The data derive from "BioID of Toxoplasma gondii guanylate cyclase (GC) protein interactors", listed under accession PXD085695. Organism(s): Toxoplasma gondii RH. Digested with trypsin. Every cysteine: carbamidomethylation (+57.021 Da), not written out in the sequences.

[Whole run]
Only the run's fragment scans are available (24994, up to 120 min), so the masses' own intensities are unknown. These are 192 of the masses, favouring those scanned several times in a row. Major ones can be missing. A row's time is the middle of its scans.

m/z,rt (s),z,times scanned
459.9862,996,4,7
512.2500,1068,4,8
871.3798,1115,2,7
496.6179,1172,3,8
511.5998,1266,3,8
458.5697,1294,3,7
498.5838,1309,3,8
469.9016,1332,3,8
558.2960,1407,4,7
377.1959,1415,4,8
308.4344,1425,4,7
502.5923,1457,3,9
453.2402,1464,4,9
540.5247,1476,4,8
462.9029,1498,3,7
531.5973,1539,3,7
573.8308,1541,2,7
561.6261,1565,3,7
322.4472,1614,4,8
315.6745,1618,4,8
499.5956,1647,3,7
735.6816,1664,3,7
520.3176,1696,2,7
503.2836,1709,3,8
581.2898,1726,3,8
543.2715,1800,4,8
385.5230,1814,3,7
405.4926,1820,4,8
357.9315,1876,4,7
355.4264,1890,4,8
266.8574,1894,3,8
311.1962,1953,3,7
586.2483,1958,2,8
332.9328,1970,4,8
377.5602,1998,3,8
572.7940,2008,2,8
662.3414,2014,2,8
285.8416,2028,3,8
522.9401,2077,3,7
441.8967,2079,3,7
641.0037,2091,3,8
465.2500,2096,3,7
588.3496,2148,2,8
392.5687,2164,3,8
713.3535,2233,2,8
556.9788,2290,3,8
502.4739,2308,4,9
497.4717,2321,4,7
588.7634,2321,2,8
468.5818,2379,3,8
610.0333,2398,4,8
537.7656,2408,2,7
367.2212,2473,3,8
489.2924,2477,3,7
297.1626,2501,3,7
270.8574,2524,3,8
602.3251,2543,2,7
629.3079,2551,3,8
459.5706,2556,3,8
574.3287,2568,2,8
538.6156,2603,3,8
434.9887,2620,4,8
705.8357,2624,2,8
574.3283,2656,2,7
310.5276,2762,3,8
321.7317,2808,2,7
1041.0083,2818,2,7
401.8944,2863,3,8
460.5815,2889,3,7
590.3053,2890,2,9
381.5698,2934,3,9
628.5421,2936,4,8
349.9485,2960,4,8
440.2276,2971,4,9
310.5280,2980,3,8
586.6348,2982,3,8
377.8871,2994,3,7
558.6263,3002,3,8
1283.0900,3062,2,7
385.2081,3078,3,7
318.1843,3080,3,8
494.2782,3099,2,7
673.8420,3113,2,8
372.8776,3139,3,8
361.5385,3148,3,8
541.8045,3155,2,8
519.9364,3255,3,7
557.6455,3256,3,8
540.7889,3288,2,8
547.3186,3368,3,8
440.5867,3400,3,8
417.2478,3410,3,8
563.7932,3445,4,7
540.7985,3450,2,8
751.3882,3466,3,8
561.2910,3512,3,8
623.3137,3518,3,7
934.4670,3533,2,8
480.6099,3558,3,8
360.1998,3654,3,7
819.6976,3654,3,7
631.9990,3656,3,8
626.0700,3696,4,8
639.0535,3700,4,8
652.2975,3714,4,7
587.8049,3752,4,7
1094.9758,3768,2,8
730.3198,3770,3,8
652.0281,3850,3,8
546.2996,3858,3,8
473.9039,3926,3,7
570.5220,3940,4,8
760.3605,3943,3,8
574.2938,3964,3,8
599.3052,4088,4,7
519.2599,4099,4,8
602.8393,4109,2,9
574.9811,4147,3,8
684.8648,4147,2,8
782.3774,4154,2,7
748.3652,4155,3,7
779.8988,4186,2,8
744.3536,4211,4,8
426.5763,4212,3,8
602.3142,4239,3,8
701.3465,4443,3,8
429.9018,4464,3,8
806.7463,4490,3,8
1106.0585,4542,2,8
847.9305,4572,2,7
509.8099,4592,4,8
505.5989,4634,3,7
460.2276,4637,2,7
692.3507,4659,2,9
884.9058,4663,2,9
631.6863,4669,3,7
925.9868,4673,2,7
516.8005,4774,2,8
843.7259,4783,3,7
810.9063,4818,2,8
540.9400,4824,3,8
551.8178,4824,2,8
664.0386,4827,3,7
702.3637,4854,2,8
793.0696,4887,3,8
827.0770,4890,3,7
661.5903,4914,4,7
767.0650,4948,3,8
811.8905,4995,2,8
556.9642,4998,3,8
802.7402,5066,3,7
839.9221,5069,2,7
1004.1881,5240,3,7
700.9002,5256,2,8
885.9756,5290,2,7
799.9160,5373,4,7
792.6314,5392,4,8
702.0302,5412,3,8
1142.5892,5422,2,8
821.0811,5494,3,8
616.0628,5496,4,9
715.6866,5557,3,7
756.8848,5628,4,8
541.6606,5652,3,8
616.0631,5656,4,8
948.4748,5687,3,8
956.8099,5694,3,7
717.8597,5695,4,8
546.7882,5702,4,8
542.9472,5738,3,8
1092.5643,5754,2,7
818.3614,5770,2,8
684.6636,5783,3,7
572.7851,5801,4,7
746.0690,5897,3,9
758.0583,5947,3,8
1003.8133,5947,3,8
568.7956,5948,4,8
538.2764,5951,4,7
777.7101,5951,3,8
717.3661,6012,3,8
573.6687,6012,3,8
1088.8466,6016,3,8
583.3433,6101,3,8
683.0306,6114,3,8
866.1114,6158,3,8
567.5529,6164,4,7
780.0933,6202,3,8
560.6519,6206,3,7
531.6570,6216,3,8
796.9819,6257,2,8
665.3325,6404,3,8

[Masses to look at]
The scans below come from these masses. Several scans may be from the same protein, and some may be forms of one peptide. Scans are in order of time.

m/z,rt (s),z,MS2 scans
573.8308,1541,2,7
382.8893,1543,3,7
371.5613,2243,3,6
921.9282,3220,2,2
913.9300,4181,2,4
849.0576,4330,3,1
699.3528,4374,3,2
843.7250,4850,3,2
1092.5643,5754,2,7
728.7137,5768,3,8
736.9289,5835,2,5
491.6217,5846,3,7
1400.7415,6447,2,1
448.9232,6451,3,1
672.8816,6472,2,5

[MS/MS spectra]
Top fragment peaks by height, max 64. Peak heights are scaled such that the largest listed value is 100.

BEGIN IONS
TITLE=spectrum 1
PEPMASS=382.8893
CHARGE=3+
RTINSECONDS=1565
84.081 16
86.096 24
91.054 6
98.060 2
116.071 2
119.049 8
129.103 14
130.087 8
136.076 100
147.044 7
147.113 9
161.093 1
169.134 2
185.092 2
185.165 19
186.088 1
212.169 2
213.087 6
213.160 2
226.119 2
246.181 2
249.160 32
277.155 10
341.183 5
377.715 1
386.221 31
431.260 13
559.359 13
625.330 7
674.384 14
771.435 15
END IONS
Candidate: YLVPDKGQVK (99%)
From: Acetyl-CoA carboxylase ACC1 (TGRH88_000360, A0A7J6KFZ0)
Fragment annotation: y1+ (147.113); y2+ (246.181); y4+ (431.260); y5+ (559.359); y6+ (674.384); y7+ (771.435); y7++ (386.221); b2+ (277.155); y1-H2O+ (129.103); y1-NH3+ (130.087); a2+ (249.160); internal PD-CO (185.092); internal LV-CO (185.165); internal GQ (186.088); internal PD (213.087); internal LV (213.160); internal PDK (341.183); internal PDKGQV (625.330); immonium K-NH3 (84.081); immonium L/I (86.096); immonium Y (136.076)

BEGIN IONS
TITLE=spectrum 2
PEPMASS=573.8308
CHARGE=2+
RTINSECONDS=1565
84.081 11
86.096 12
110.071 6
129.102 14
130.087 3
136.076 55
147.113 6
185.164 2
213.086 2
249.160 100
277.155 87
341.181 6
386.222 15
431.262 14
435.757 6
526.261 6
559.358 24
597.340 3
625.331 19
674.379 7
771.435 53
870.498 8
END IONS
Same neutral mass as scan 1, in a different charge state and at about the same time. The peaks in common include that scan's b2+, y1+, y4+, y5+, y6+, y7+ and y7++.
Candidate: YLVPDKGQVK (99%)
From: Acetyl-CoA carboxylase ACC1 (TGRH88_000360, A0A7J6KFZ0)
Fragment annotation: y1+ (147.113); y4+ (431.262); y5+ (559.358); y6+ (674.379); y7+ (771.435); y7++ (386.222); y8+ (870.498); y8++ (435.757); b2+ (277.155); y1-H2O+ (129.102); y1-NH3+ (130.087); a2+ (249.160); internal PD (213.086); internal PDK (341.181); internal PDKGQ (526.261); internal PDKGQV (625.331); immonium K-NH3 (84.081); immonium L/I (86.096); immonium Y (136.076)

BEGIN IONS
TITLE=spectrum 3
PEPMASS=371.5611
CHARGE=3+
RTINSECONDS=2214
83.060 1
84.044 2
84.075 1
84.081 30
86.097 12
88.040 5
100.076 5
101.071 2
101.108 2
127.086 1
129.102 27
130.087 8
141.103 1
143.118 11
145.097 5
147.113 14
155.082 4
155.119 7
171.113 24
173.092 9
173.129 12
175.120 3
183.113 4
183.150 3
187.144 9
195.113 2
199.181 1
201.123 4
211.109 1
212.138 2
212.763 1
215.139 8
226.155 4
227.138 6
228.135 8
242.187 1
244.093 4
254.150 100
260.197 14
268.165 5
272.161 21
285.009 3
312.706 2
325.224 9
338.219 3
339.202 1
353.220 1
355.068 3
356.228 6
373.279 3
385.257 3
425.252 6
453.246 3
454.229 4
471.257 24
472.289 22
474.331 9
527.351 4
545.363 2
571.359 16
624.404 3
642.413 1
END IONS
Candidate: KVQDPATLLK (99%)
From: Acetyl-CoA carboxylase ACC1 (TGRH88_000360, A0A7J6KFZ0)
Fragment annotation: y1+ (147.113); y2+ (260.197); y3+ (373.279); y3++ (187.144); y4+ (474.331); y5+ (545.363); y6+ (642.413); b3+ (356.228); b4+ (471.257); y1-H2O+ (129.102); y1-NH3+ (130.087); y2-H2O+ (242.187); y5-H2O+ (527.351); y6-H2O+ (624.404); y6-H2O++ (312.706); b3-H2O+ (338.219); b3-NH3+ (339.202); b4-H2O+ (453.246); b4-NH3+ (454.229); a1+ (101.108); immonium Q-NH3 (84.044); immonium K-NH3 (84.081); immonium L/I (86.097); immonium D (88.040); immonium Q (101.071)

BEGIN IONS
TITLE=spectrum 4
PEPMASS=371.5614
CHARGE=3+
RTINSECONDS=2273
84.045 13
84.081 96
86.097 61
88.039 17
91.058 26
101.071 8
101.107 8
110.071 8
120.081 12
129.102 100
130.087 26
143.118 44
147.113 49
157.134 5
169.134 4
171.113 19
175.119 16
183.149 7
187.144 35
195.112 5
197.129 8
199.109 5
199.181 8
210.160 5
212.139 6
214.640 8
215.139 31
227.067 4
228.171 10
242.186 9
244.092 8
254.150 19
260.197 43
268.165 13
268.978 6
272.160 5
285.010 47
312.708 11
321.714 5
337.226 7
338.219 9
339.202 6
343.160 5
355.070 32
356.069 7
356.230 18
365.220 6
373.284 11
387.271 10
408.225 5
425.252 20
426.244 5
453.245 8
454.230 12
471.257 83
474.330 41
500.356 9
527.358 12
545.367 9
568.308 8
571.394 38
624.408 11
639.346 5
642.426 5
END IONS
The same precursor as scan 3. The peaks in common include scan 3's b4+, y1+, y2+, y3+, y3++, y4+, y5+ and y6+.
Candidate: KVQDPATLLK (99%)
From: Acetyl-CoA carboxylase ACC1 (TGRH88_000360, A0A7J6KFZ0)
Fragment annotation: y1+ (147.113); y2+ (260.197); y3+ (373.284); y3++ (187.144); y4+ (474.330); y5+ (545.367); y6+ (642.426); y6++ (321.714); b2+ (228.171); b3+ (356.230); b4+ (471.257); b5+ (568.308); b6+ (639.346); y1-H2O+ (129.102); y1-NH3+ (130.087); y2-H2O+ (242.186); y5-H2O+ (527.358); y6-H2O+ (624.408); y6-H2O++ (312.708); b2-H2O+ (210.160); b3-H2O+ (338.219); b3-NH3+ (339.202); b4-H2O+ (453.245); b4-NH3+ (454.230); a1+ (101.107); internal TL-H2O (197.129); internal TL (215.139); internal QD (244.092); internal VQD (343.160); immonium Q-NH3 (84.045); immonium K-NH3 (84.081); immonium L/I (86.097); immonium D (88.039); immonium Q (101.071)

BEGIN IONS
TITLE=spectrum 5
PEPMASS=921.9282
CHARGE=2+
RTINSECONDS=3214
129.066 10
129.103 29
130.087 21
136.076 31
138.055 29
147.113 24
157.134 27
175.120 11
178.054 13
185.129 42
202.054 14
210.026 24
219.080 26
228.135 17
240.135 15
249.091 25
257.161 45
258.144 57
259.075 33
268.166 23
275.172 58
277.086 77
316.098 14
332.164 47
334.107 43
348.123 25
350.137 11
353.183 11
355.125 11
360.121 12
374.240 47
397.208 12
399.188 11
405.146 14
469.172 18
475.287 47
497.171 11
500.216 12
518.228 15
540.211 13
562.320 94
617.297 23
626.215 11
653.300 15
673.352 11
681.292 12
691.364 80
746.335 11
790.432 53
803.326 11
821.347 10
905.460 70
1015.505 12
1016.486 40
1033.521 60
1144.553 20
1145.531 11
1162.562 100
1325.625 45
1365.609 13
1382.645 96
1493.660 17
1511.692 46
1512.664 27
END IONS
Candidate: LAM[Oxidation]EGYEQDVESTVQK (99%)
From: Acetyl-CoA carboxylase ACC1 (TGRH88_000360, A0A7J6KFZ0)
Fragment annotation: y1+ (147.113); y2+ (275.172); y3+ (374.240); y4+ (475.287); y5+ (562.320); y6+ (691.364); y7+ (790.432); y8+ (905.460); y9+ (1033.521); y10+ (1162.562); y11+ (1325.625); y12+ (1382.645); y13+ (1511.692); b2+ (185.129); b3+ (332.164); b5+ (518.228); b6+ (681.292); y1-H2O+ (129.103); y1-NH3+ (130.087); y2-H2O+ (257.161); y2-NH3+ (258.144); y6-H2O+ (673.352); y9-H2O+ (1015.505); y9-NH3+ (1016.486); y10-H2O+ (1144.553); y10-NH3+ (1145.531); y12-NH3+ (1365.609); y14-NH3++ (821.347); b3-CH4SO+ (268.166); b4-CH4SO+ (397.208); b5-H2O+ (500.216); b6-CH4SO+ (617.297); b7-CH4SO+ (746.335); a2+ (157.134); a6+ (653.300); internal AM[Oxidation] (219.080); internal VQ (228.135); internal M[Oxidation]E-CO (249.091); internal M[Oxidation]E-H2O (259.075); internal M[Oxidation]E (277.086); internal M[Oxidation]EG-H2O (316.098); internal M[Oxidation]EG (334.107); internal AM[Oxidation]E (348.123); internal EGY (350.137); internal AM[Oxidation]EG (405.146); internal M[Oxidation]EGY (497.171); immonium Y (136.076)

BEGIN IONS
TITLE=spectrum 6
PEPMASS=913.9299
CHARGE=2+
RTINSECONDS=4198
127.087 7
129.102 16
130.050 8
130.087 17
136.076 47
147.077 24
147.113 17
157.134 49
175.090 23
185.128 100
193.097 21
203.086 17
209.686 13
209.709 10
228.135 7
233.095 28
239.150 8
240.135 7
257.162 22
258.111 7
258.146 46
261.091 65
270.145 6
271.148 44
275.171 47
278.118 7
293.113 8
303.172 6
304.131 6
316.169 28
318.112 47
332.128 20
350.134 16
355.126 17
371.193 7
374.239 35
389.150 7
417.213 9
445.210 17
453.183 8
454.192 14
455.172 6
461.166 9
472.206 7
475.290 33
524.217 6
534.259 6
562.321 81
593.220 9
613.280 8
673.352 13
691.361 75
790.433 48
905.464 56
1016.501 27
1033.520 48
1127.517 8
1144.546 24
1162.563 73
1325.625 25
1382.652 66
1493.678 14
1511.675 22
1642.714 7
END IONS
Compared with scan 5, the neutral mass is about 16.00 Da lighter. Shared peaks include scan 5's y6+, y7+, y8+, y9+, y10+, y11+, y12+ and y13+. Moved by the same mass: that scan's b3+ to 316.169.
Candidate: LAMEGYEQDVESTVQK (99%)
From: Acetyl-CoA carboxylase ACC1 (TGRH88_000360, A0A7J6KFZ0)
Fragment annotation: y1+ (147.113); y2+ (275.171); y3+ (374.239); y4+ (475.290); y5+ (562.321); y6+ (691.361); y7+ (790.433); y8+ (905.464); y9+ (1033.520); y10+ (1162.563); y11+ (1325.625); y12+ (1382.652); y13+ (1511.675); y14+ (1642.714); b2+ (185.128); b3+ (316.169); b4+ (445.210); y1-H2O+ (129.102); y1-NH3+ (130.087); y2-H2O+ (257.162); y2-NH3+ (258.146); y6-H2O+ (673.352); y9-NH3+ (1016.501); y10-H2O+ (1144.546); y13-H2O+ (1493.678); a2+ (157.134); internal AM-CO (175.090); internal AM (203.086); internal VQ (228.135); internal ME-CO (233.095); internal EQ (258.111); internal ME (261.091); internal YE (293.113); internal MEG (318.112); internal AME (332.128); internal EGY (350.134); internal AMEG (389.150); internal EQDV (472.206); immonium Y (136.076)

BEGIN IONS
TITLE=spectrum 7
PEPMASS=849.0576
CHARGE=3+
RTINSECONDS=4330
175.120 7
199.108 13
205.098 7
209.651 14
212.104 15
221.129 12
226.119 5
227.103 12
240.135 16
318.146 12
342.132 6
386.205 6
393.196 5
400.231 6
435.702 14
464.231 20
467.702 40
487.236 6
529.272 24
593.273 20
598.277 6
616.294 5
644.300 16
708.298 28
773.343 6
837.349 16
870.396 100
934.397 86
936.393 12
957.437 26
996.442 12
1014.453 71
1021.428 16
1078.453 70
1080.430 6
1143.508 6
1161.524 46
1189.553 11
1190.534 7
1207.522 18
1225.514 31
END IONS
Candidate: EKQTEGAGATFSLFGSPEDEAAM[Oxidation]R (99%)
From: Acetyl-CoA carboxylase ACC1 (TGRH88_000360, A0A7J6KFZ0)
Fragment annotation: y1+ (175.120); y3+ (393.196); y4+ (464.231); y5+ (593.273); y6+ (708.298); y7+ (837.349); y8+ (934.397); y8++ (467.702); y9+ (1021.428); y10+ (1078.453); y11+ (1225.514); b3+ (386.205); b5+ (616.294); b10++ (487.236); y4-CH4SO+ (400.231); y5-CH4SO+ (529.272); y6-CH4SO+ (644.300); y7-CH4SO+ (773.343); y8-CH4SO+ (870.396); y8-CH4SO++ (435.702); y9-CH4SO+ (957.437); y10-CH4SO+ (1014.453); y11-CH4SO+ (1161.524); y11-H2O+ (1207.522); b2-H2O+ (240.135); b5-H2O+ (598.277); b12-H2O+ (1189.553); b12-NH3+ (1190.534); internal PE-CO (199.108); internal FG (205.098); internal PE (227.103); internal PED (342.132)

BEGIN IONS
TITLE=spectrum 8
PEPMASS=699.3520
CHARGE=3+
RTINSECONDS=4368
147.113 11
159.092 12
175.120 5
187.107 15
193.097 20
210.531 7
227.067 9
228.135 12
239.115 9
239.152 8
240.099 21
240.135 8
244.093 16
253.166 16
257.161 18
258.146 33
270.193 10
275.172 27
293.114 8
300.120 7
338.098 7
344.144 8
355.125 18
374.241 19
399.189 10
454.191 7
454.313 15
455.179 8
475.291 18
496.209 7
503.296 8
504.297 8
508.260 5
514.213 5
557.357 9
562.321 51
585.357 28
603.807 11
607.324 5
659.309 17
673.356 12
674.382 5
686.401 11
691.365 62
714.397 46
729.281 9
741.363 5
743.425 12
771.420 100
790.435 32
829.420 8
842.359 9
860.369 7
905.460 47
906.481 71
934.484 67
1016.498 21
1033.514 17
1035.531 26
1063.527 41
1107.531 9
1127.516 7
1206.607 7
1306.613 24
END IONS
Against scan 6, the neutral mass is about 269.19 Da heavier. Recurring here: that scan's y2+, y3+, y4+, y5+, y6+, y7+, y8+ and y9+. Shifted by that mass: scan 6's b2+ to 454.313 (b4+ here), b3+ to 585.357 (b5+ here), b4+ to 714.397 (b6+ here).
Candidate: LRLAMEGYEQDVESTVQK (99%)
From: Acetyl-CoA carboxylase ACC1 (TGRH88_000360, A0A7J6KFZ0)
Fragment annotation: y1+ (147.113); y2+ (275.172); y3+ (374.241); y4+ (475.291); y5+ (562.321); y6+ (691.365); y7+ (790.435); y8+ (905.460); y9+ (1033.514); b2+ (270.193); b4+ (454.313); b5+ (585.357); b6+ (714.397); b7+ (771.420); b8+ (934.484); b9+ (1063.527); b11+ (1306.613); y2-H2O+ (257.161); y2-NH3+ (258.146); y6-H2O+ (673.356); y9-NH3+ (1016.498); y9-H2O++ (508.260); b2-NH3+ (253.166); a5+ (557.357); a6+ (686.401); a7+ (743.425); a9+ (1035.531); internal VQ (228.135); internal QD (244.093); internal YE (293.114); internal DVE (344.144)

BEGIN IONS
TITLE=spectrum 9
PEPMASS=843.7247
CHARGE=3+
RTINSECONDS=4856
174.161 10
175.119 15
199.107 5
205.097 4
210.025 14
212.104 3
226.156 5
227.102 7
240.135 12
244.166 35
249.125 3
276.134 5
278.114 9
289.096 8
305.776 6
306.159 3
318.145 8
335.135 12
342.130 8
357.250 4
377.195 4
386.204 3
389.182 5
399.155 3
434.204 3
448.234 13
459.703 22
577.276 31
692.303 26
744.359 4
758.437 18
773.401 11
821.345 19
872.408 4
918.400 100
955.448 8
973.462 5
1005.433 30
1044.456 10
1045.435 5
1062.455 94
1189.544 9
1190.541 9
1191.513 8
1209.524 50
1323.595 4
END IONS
Relative to scan 7, this peptide measures about 16.00 Da lighter. Shared peaks include scan 7's b3+ and y1+. Moved by the same mass: that scan's y3+ to 377.195, y4+ to 448.234, y5+ to 577.276, y6+ to 692.303, y7+ to 821.345.
Candidate: EKQTEGAGATFSLFGSPEDEAAMR (99%)
From: Acetyl-CoA carboxylase ACC1 (TGRH88_000360, A0A7J6KFZ0)
Fragment annotation: y1+ (175.119); y2+ (306.159); y3+ (377.195); y4+ (448.234); y5+ (577.276); y6+ (692.303); y7+ (821.345); y8+ (918.400); y8++ (459.703); y9+ (1005.433); y10+ (1062.455); y11+ (1209.524); b3+ (386.204); b7+ (744.359); b9+ (872.408); b10+ (973.462); y10-NH3+ (1045.435); y11-H2O+ (1191.513); b2-H2O+ (240.135); b10-H2O+ (955.448); b12-H2O+ (1189.544); b12-NH3+ (1190.541); internal PE-CO (199.107); internal FG (205.097); internal PE (227.102); internal TF (249.125); internal PED (342.130); internal FGSP (389.182)

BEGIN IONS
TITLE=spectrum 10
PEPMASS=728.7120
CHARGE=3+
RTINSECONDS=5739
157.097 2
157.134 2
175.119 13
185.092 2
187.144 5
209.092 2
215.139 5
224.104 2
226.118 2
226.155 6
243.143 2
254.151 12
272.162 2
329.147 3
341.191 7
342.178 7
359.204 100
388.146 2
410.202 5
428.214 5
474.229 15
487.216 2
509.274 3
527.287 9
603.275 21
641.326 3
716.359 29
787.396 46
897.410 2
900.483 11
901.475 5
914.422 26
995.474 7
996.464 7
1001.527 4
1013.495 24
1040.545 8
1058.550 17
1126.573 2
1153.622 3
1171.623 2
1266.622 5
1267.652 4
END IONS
Candidate: SPGSVVNTGDVLGTLALEDPSR (99%)
From: Acetyl-CoA carboxylase ACC1 (TGRH88_000360, A0A7J6KFZ0)
Fragment annotation: y1+ (175.119); y3+ (359.204); y4+ (474.229); y5+ (603.275); y6+ (716.359); y7+ (787.396); y8+ (900.483); y9+ (1001.527); y10+ (1058.550); y11+ (1171.623); b2+ (185.092); b4+ (329.147); b5+ (428.214); b6+ (527.287); b7+ (641.326); b10+ (914.422); b11+ (1013.495); b12+ (1126.573); y3-H2O+ (341.191); y3-NH3+ (342.178); y10-H2O+ (1040.545); y11-H2O+ (1153.622); b3-H2O+ (224.104); b5-H2O+ (410.202); b6-H2O+ (509.274); b11-H2O+ (995.474); b11-NH3+ (996.464); b14-H2O+ (1266.622); a2+ (157.097); internal TL-CO (187.144); internal TL (215.139); internal LGT-H2O (254.151); internal LGT (272.162); internal NTGD (388.146)

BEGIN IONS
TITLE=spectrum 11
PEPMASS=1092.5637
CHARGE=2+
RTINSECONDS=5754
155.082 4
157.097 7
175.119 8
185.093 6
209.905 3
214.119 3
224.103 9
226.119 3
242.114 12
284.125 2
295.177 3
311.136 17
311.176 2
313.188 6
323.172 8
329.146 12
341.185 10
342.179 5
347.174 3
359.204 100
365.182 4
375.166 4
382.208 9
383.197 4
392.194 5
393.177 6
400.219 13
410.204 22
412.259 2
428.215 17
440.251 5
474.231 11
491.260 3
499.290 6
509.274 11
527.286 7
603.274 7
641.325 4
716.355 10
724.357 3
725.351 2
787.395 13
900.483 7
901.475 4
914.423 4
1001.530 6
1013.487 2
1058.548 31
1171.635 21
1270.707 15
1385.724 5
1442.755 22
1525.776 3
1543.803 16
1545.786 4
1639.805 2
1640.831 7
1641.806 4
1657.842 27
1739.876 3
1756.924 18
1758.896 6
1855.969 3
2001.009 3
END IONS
The same neutral mass as scan 10, at another charge and at about the same time. Shared peaks include scan 10's y4+, y5+, y6+, y7+, y8+, y9+, y10+ and y11+.
Candidate: SPGSVVNTGDVLGTLALEDPSR (99%)
From: Acetyl-CoA carboxylase ACC1 (TGRH88_000360, A0A7J6KFZ0)
Fragment annotation: y1+ (175.119); y3+ (359.204); y4+ (474.231); y5+ (603.274); y6+ (716.355); y7+ (787.395); y8+ (900.483); y9+ (1001.530); y10+ (1058.548); y11+ (1171.635); y12+ (1270.707); y13+ (1385.724); y14+ (1442.755); y15+ (1543.803); y16+ (1657.842); y17+ (1756.924); y18+ (1855.969); b2+ (185.093); b3+ (242.114); b4+ (329.146); b5+ (428.215); b6+ (527.286); b7+ (641.325); b10+ (914.423); b11+ (1013.487); y3-NH3+ (342.179); y15-H2O+ (1525.776); y16-NH3+ (1640.831); y17-NH3+ (1739.876); b3-H2O+ (224.103); b4-H2O+ (311.136); b5-H2O+ (410.204); b6-H2O+ (509.274); b8-H2O+ (724.357); b8-NH3+ (725.351); a2+ (157.097); a3+ (214.119); a5+ (400.219); a6+ (499.290); internal PG (155.082); internal VVN (313.188); internal PGSV (341.185); internal PGSVV (440.251)

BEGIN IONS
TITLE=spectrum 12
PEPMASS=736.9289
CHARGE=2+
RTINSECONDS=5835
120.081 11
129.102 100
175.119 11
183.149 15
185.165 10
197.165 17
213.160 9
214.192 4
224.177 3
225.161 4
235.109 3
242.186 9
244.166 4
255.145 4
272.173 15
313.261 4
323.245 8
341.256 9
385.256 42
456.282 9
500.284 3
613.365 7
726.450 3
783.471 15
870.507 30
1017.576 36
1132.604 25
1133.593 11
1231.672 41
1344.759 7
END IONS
Candidate: KIVDFSGLLDLPR (99%)
From: Acetyl-CoA carboxylase ACC1 (TGRH88_000360, A0A7J6KFZ0)
Fragment annotation: y1+ (175.119); y2+ (272.173); y3+ (385.256); y4+ (500.284); y5+ (613.365); y6+ (726.450); y7+ (783.471); y8+ (870.507); y9+ (1017.576); y10+ (1132.604); y11+ (1231.672); y12+ (1344.759); b2+ (242.186); b3+ (341.256); b4+ (456.282); y2-NH3+ (255.145); b2-H2O+ (224.177); b2-NH3+ (225.161); b3-H2O+ (323.245); a2+ (214.192); a3+ (313.261); internal IV-CO (185.165); internal IV (213.160); internal FS (235.109); immonium F (120.081)

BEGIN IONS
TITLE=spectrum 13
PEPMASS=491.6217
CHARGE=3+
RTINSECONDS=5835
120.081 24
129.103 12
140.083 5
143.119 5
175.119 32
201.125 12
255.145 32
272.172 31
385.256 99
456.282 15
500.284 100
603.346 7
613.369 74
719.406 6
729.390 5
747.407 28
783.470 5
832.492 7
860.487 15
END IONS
Same neutral mass as scan 12, in a different charge state and at about the same time. Recurring here: that scan's b4+, y1+, y2+, y3+, y4+, y5+ and y7+.
Candidate: KIVDFSGLLDLPR (99%)
From: Acetyl-CoA carboxylase ACC1 (TGRH88_000360, A0A7J6KFZ0)
Fragment annotation: y1+ (175.119); y2+ (272.172); y3+ (385.256); y4+ (500.284); y5+ (613.369); y7+ (783.470); b4+ (456.282); b5+ (603.346); b7+ (747.407); b8+ (860.487); y2-NH3+ (255.145); b7-H2O+ (729.390); a7+ (719.406); a8+ (832.492); immonium F (120.081)

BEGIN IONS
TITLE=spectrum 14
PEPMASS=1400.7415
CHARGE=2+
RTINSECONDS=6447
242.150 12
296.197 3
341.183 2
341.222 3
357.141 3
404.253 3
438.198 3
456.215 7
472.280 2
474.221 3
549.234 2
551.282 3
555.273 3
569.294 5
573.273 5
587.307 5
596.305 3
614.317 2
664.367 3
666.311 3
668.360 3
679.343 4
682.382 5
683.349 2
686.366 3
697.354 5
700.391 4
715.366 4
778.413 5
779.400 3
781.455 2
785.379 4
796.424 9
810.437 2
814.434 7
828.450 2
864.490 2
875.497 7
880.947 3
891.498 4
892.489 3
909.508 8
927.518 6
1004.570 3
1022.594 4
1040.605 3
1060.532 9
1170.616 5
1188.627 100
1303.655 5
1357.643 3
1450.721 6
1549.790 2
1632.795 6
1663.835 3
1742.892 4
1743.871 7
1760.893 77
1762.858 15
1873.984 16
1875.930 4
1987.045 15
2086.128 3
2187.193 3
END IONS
Candidate: LQVDGTTVLLPNVFDPSELRSDVTGK (99%)
From: Acetyl-CoA carboxylase ACC1 (TGRH88_000360, A0A7J6KFZ0)
Fragment annotation: y4+ (404.253); y8+ (875.497); y11+ (1188.627); y12+ (1303.655); y13+ (1450.721); y14+ (1549.790); y15+ (1663.835); y16+ (1760.893); y16++ (880.947); y17+ (1873.984); y18+ (1987.045); y19+ (2086.128); y20+ (2187.193); b2+ (242.150); b3+ (341.222); b6+ (614.317); b7+ (715.366); b8+ (814.434); b9+ (927.518); b10+ (1040.605); y11-H2O+ (1170.616); y16-H2O+ (1742.892); y16-NH3+ (1743.871); b6-H2O+ (596.305); b7-H2O+ (697.354); b8-H2O+ (796.424); b9-H2O+ (909.508); b10-H2O+ (1022.594); internal PNVFD (573.273)

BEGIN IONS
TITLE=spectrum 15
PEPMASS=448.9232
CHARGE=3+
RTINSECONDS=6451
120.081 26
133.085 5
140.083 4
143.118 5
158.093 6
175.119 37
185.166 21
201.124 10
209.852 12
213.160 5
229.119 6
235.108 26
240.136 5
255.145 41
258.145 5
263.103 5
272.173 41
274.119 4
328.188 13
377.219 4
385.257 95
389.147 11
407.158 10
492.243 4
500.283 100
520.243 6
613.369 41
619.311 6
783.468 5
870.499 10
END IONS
Relative to scan 12, this peptide measures about 128.10 Da lighter. Recurring here: that scan's y1+, y2+, y3+, y4+, y5+, y7+ and y8+. Shifted by that mass: scan 12's b3+ to 213.160 (b2+ here), b4+ to 328.188 (b3+ here).
Candidate: IVDFSGLLDLPR (99%)
From: Acetyl-CoA carboxylase ACC1 (TGRH88_000360, A0A7J6KFZ0)
Fragment annotation: y1+ (175.119); y2+ (272.173); y3+ (385.257); y4+ (500.283); y5+ (613.369); y7+ (783.468); y8+ (870.499); b2+ (213.160); b3+ (328.188); b6+ (619.311); y1-NH3+ (158.093); y2-NH3+ (255.145); a2+ (185.166); internal LD-CO (201.124); internal LD (229.119); internal FS (235.108); internal SGL-H2O (240.136); internal SGL (258.145); internal DF (263.103); internal DFSG (407.158); immonium F (120.081)

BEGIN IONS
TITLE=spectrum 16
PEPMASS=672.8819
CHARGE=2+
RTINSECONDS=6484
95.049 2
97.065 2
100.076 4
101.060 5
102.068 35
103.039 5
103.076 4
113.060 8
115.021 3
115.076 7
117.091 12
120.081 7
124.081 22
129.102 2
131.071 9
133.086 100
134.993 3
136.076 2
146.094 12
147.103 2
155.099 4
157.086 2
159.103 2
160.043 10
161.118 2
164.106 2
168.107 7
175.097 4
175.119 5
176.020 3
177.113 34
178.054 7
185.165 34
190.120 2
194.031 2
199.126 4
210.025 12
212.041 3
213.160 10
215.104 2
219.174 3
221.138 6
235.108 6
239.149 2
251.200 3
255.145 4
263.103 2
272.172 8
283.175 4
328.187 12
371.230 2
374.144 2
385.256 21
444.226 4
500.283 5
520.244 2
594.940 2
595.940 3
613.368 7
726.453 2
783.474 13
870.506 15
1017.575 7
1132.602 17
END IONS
The same neutral mass as scan 15, at another charge. The peaks in common include that scan's b3+, y1+, y2+, y3+, y4+, y5+, y7+ and y8+.
Candidate: IVDFSGLLDLPR (99%)
From: Acetyl-CoA carboxylase ACC1 (TGRH88_000360, A0A7J6KFZ0)
Fragment annotation: y1+ (175.119); y2+ (272.172); y3+ (385.256); y4+ (500.283); y5+ (613.368); y6+ (726.453); y7+ (783.474); y8+ (870.506); y9+ (1017.575); y10+ (1132.602); b2+ (213.160); b3+ (328.187); y2-NH3+ (255.145); a2+ (185.165); internal SGLL (371.230); immonium F (120.081)

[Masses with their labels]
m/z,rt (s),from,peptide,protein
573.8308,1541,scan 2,YLVPDKGQVK,Acetyl-CoA carboxylase ACC1 (A0A7J6KFZ0)
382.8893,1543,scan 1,YLVPDKGQVK,Acetyl-CoA carboxylase ACC1 (A0A7J6KFZ0)
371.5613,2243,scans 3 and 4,KVQDPATLLK,Acetyl-CoA carboxylase ACC1 (A0A7J6KFZ0)
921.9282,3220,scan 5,LAM[Oxidation]EGYEQDVESTVQK,Acetyl-CoA carboxylase ACC1 (A0A7J6KFZ0)
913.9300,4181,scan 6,LAMEGYEQDVESTVQK,Acetyl-CoA carboxylase ACC1 (A0A7J6KFZ0)
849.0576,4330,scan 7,EKQTEGAGATFSLFGSPEDEAAM[Oxidation]R,Acetyl-CoA carboxylase ACC1 (A0A7J6KFZ0)
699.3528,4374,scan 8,LRLAMEGYEQDVESTVQK,Acetyl-CoA carboxylase ACC1 (A0A7J6KFZ0)
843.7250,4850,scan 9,EKQTEGAGATFSLFGSPEDEAAMR,Acetyl-CoA carboxylase ACC1 (A0A7J6KFZ0)
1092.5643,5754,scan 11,SPGSVVNTGDVLGTLALEDPSR,Acetyl-CoA carboxylase ACC1 (A0A7J6KFZ0)
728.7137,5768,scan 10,SPGSVVNTGDVLGTLALEDPSR,Acetyl-CoA carboxylase ACC1 (A0A7J6KFZ0)
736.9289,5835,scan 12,KIVDFSGLLDLPR,Acetyl-CoA carboxylase ACC1 (A0A7J6KFZ0)
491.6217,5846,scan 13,KIVDFSGLLDLPR,Acetyl-CoA carboxylase ACC1 (A0A7J6KFZ0)
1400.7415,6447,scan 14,LQVDGTTVLLPNVFDPSELRSDVTGK,Acetyl-CoA carboxylase ACC1 (A0A7J6KFZ0)
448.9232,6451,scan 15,IVDFSGLLDLPR,Acetyl-CoA carboxylase ACC1 (A0A7J6KFZ0)
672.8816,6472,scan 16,IVDFSGLLDLPR,Acetyl-CoA carboxylase ACC1 (A0A7J6KFZ0)

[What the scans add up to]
- Scans 1, 2, 3, 4, 5, 6, 7, 8, 9, 10, 11, 12, 13, 14, 15 and 16: 9 peptides of Acetyl-CoA carboxylase ACC1 (TGRH88_000360, A0A7J6KFZ0). These scans cover residues 943-968, 972-981, 1011-1032, 1035-1047, 1058-1099 and 1153-1162 of its 2600 residues.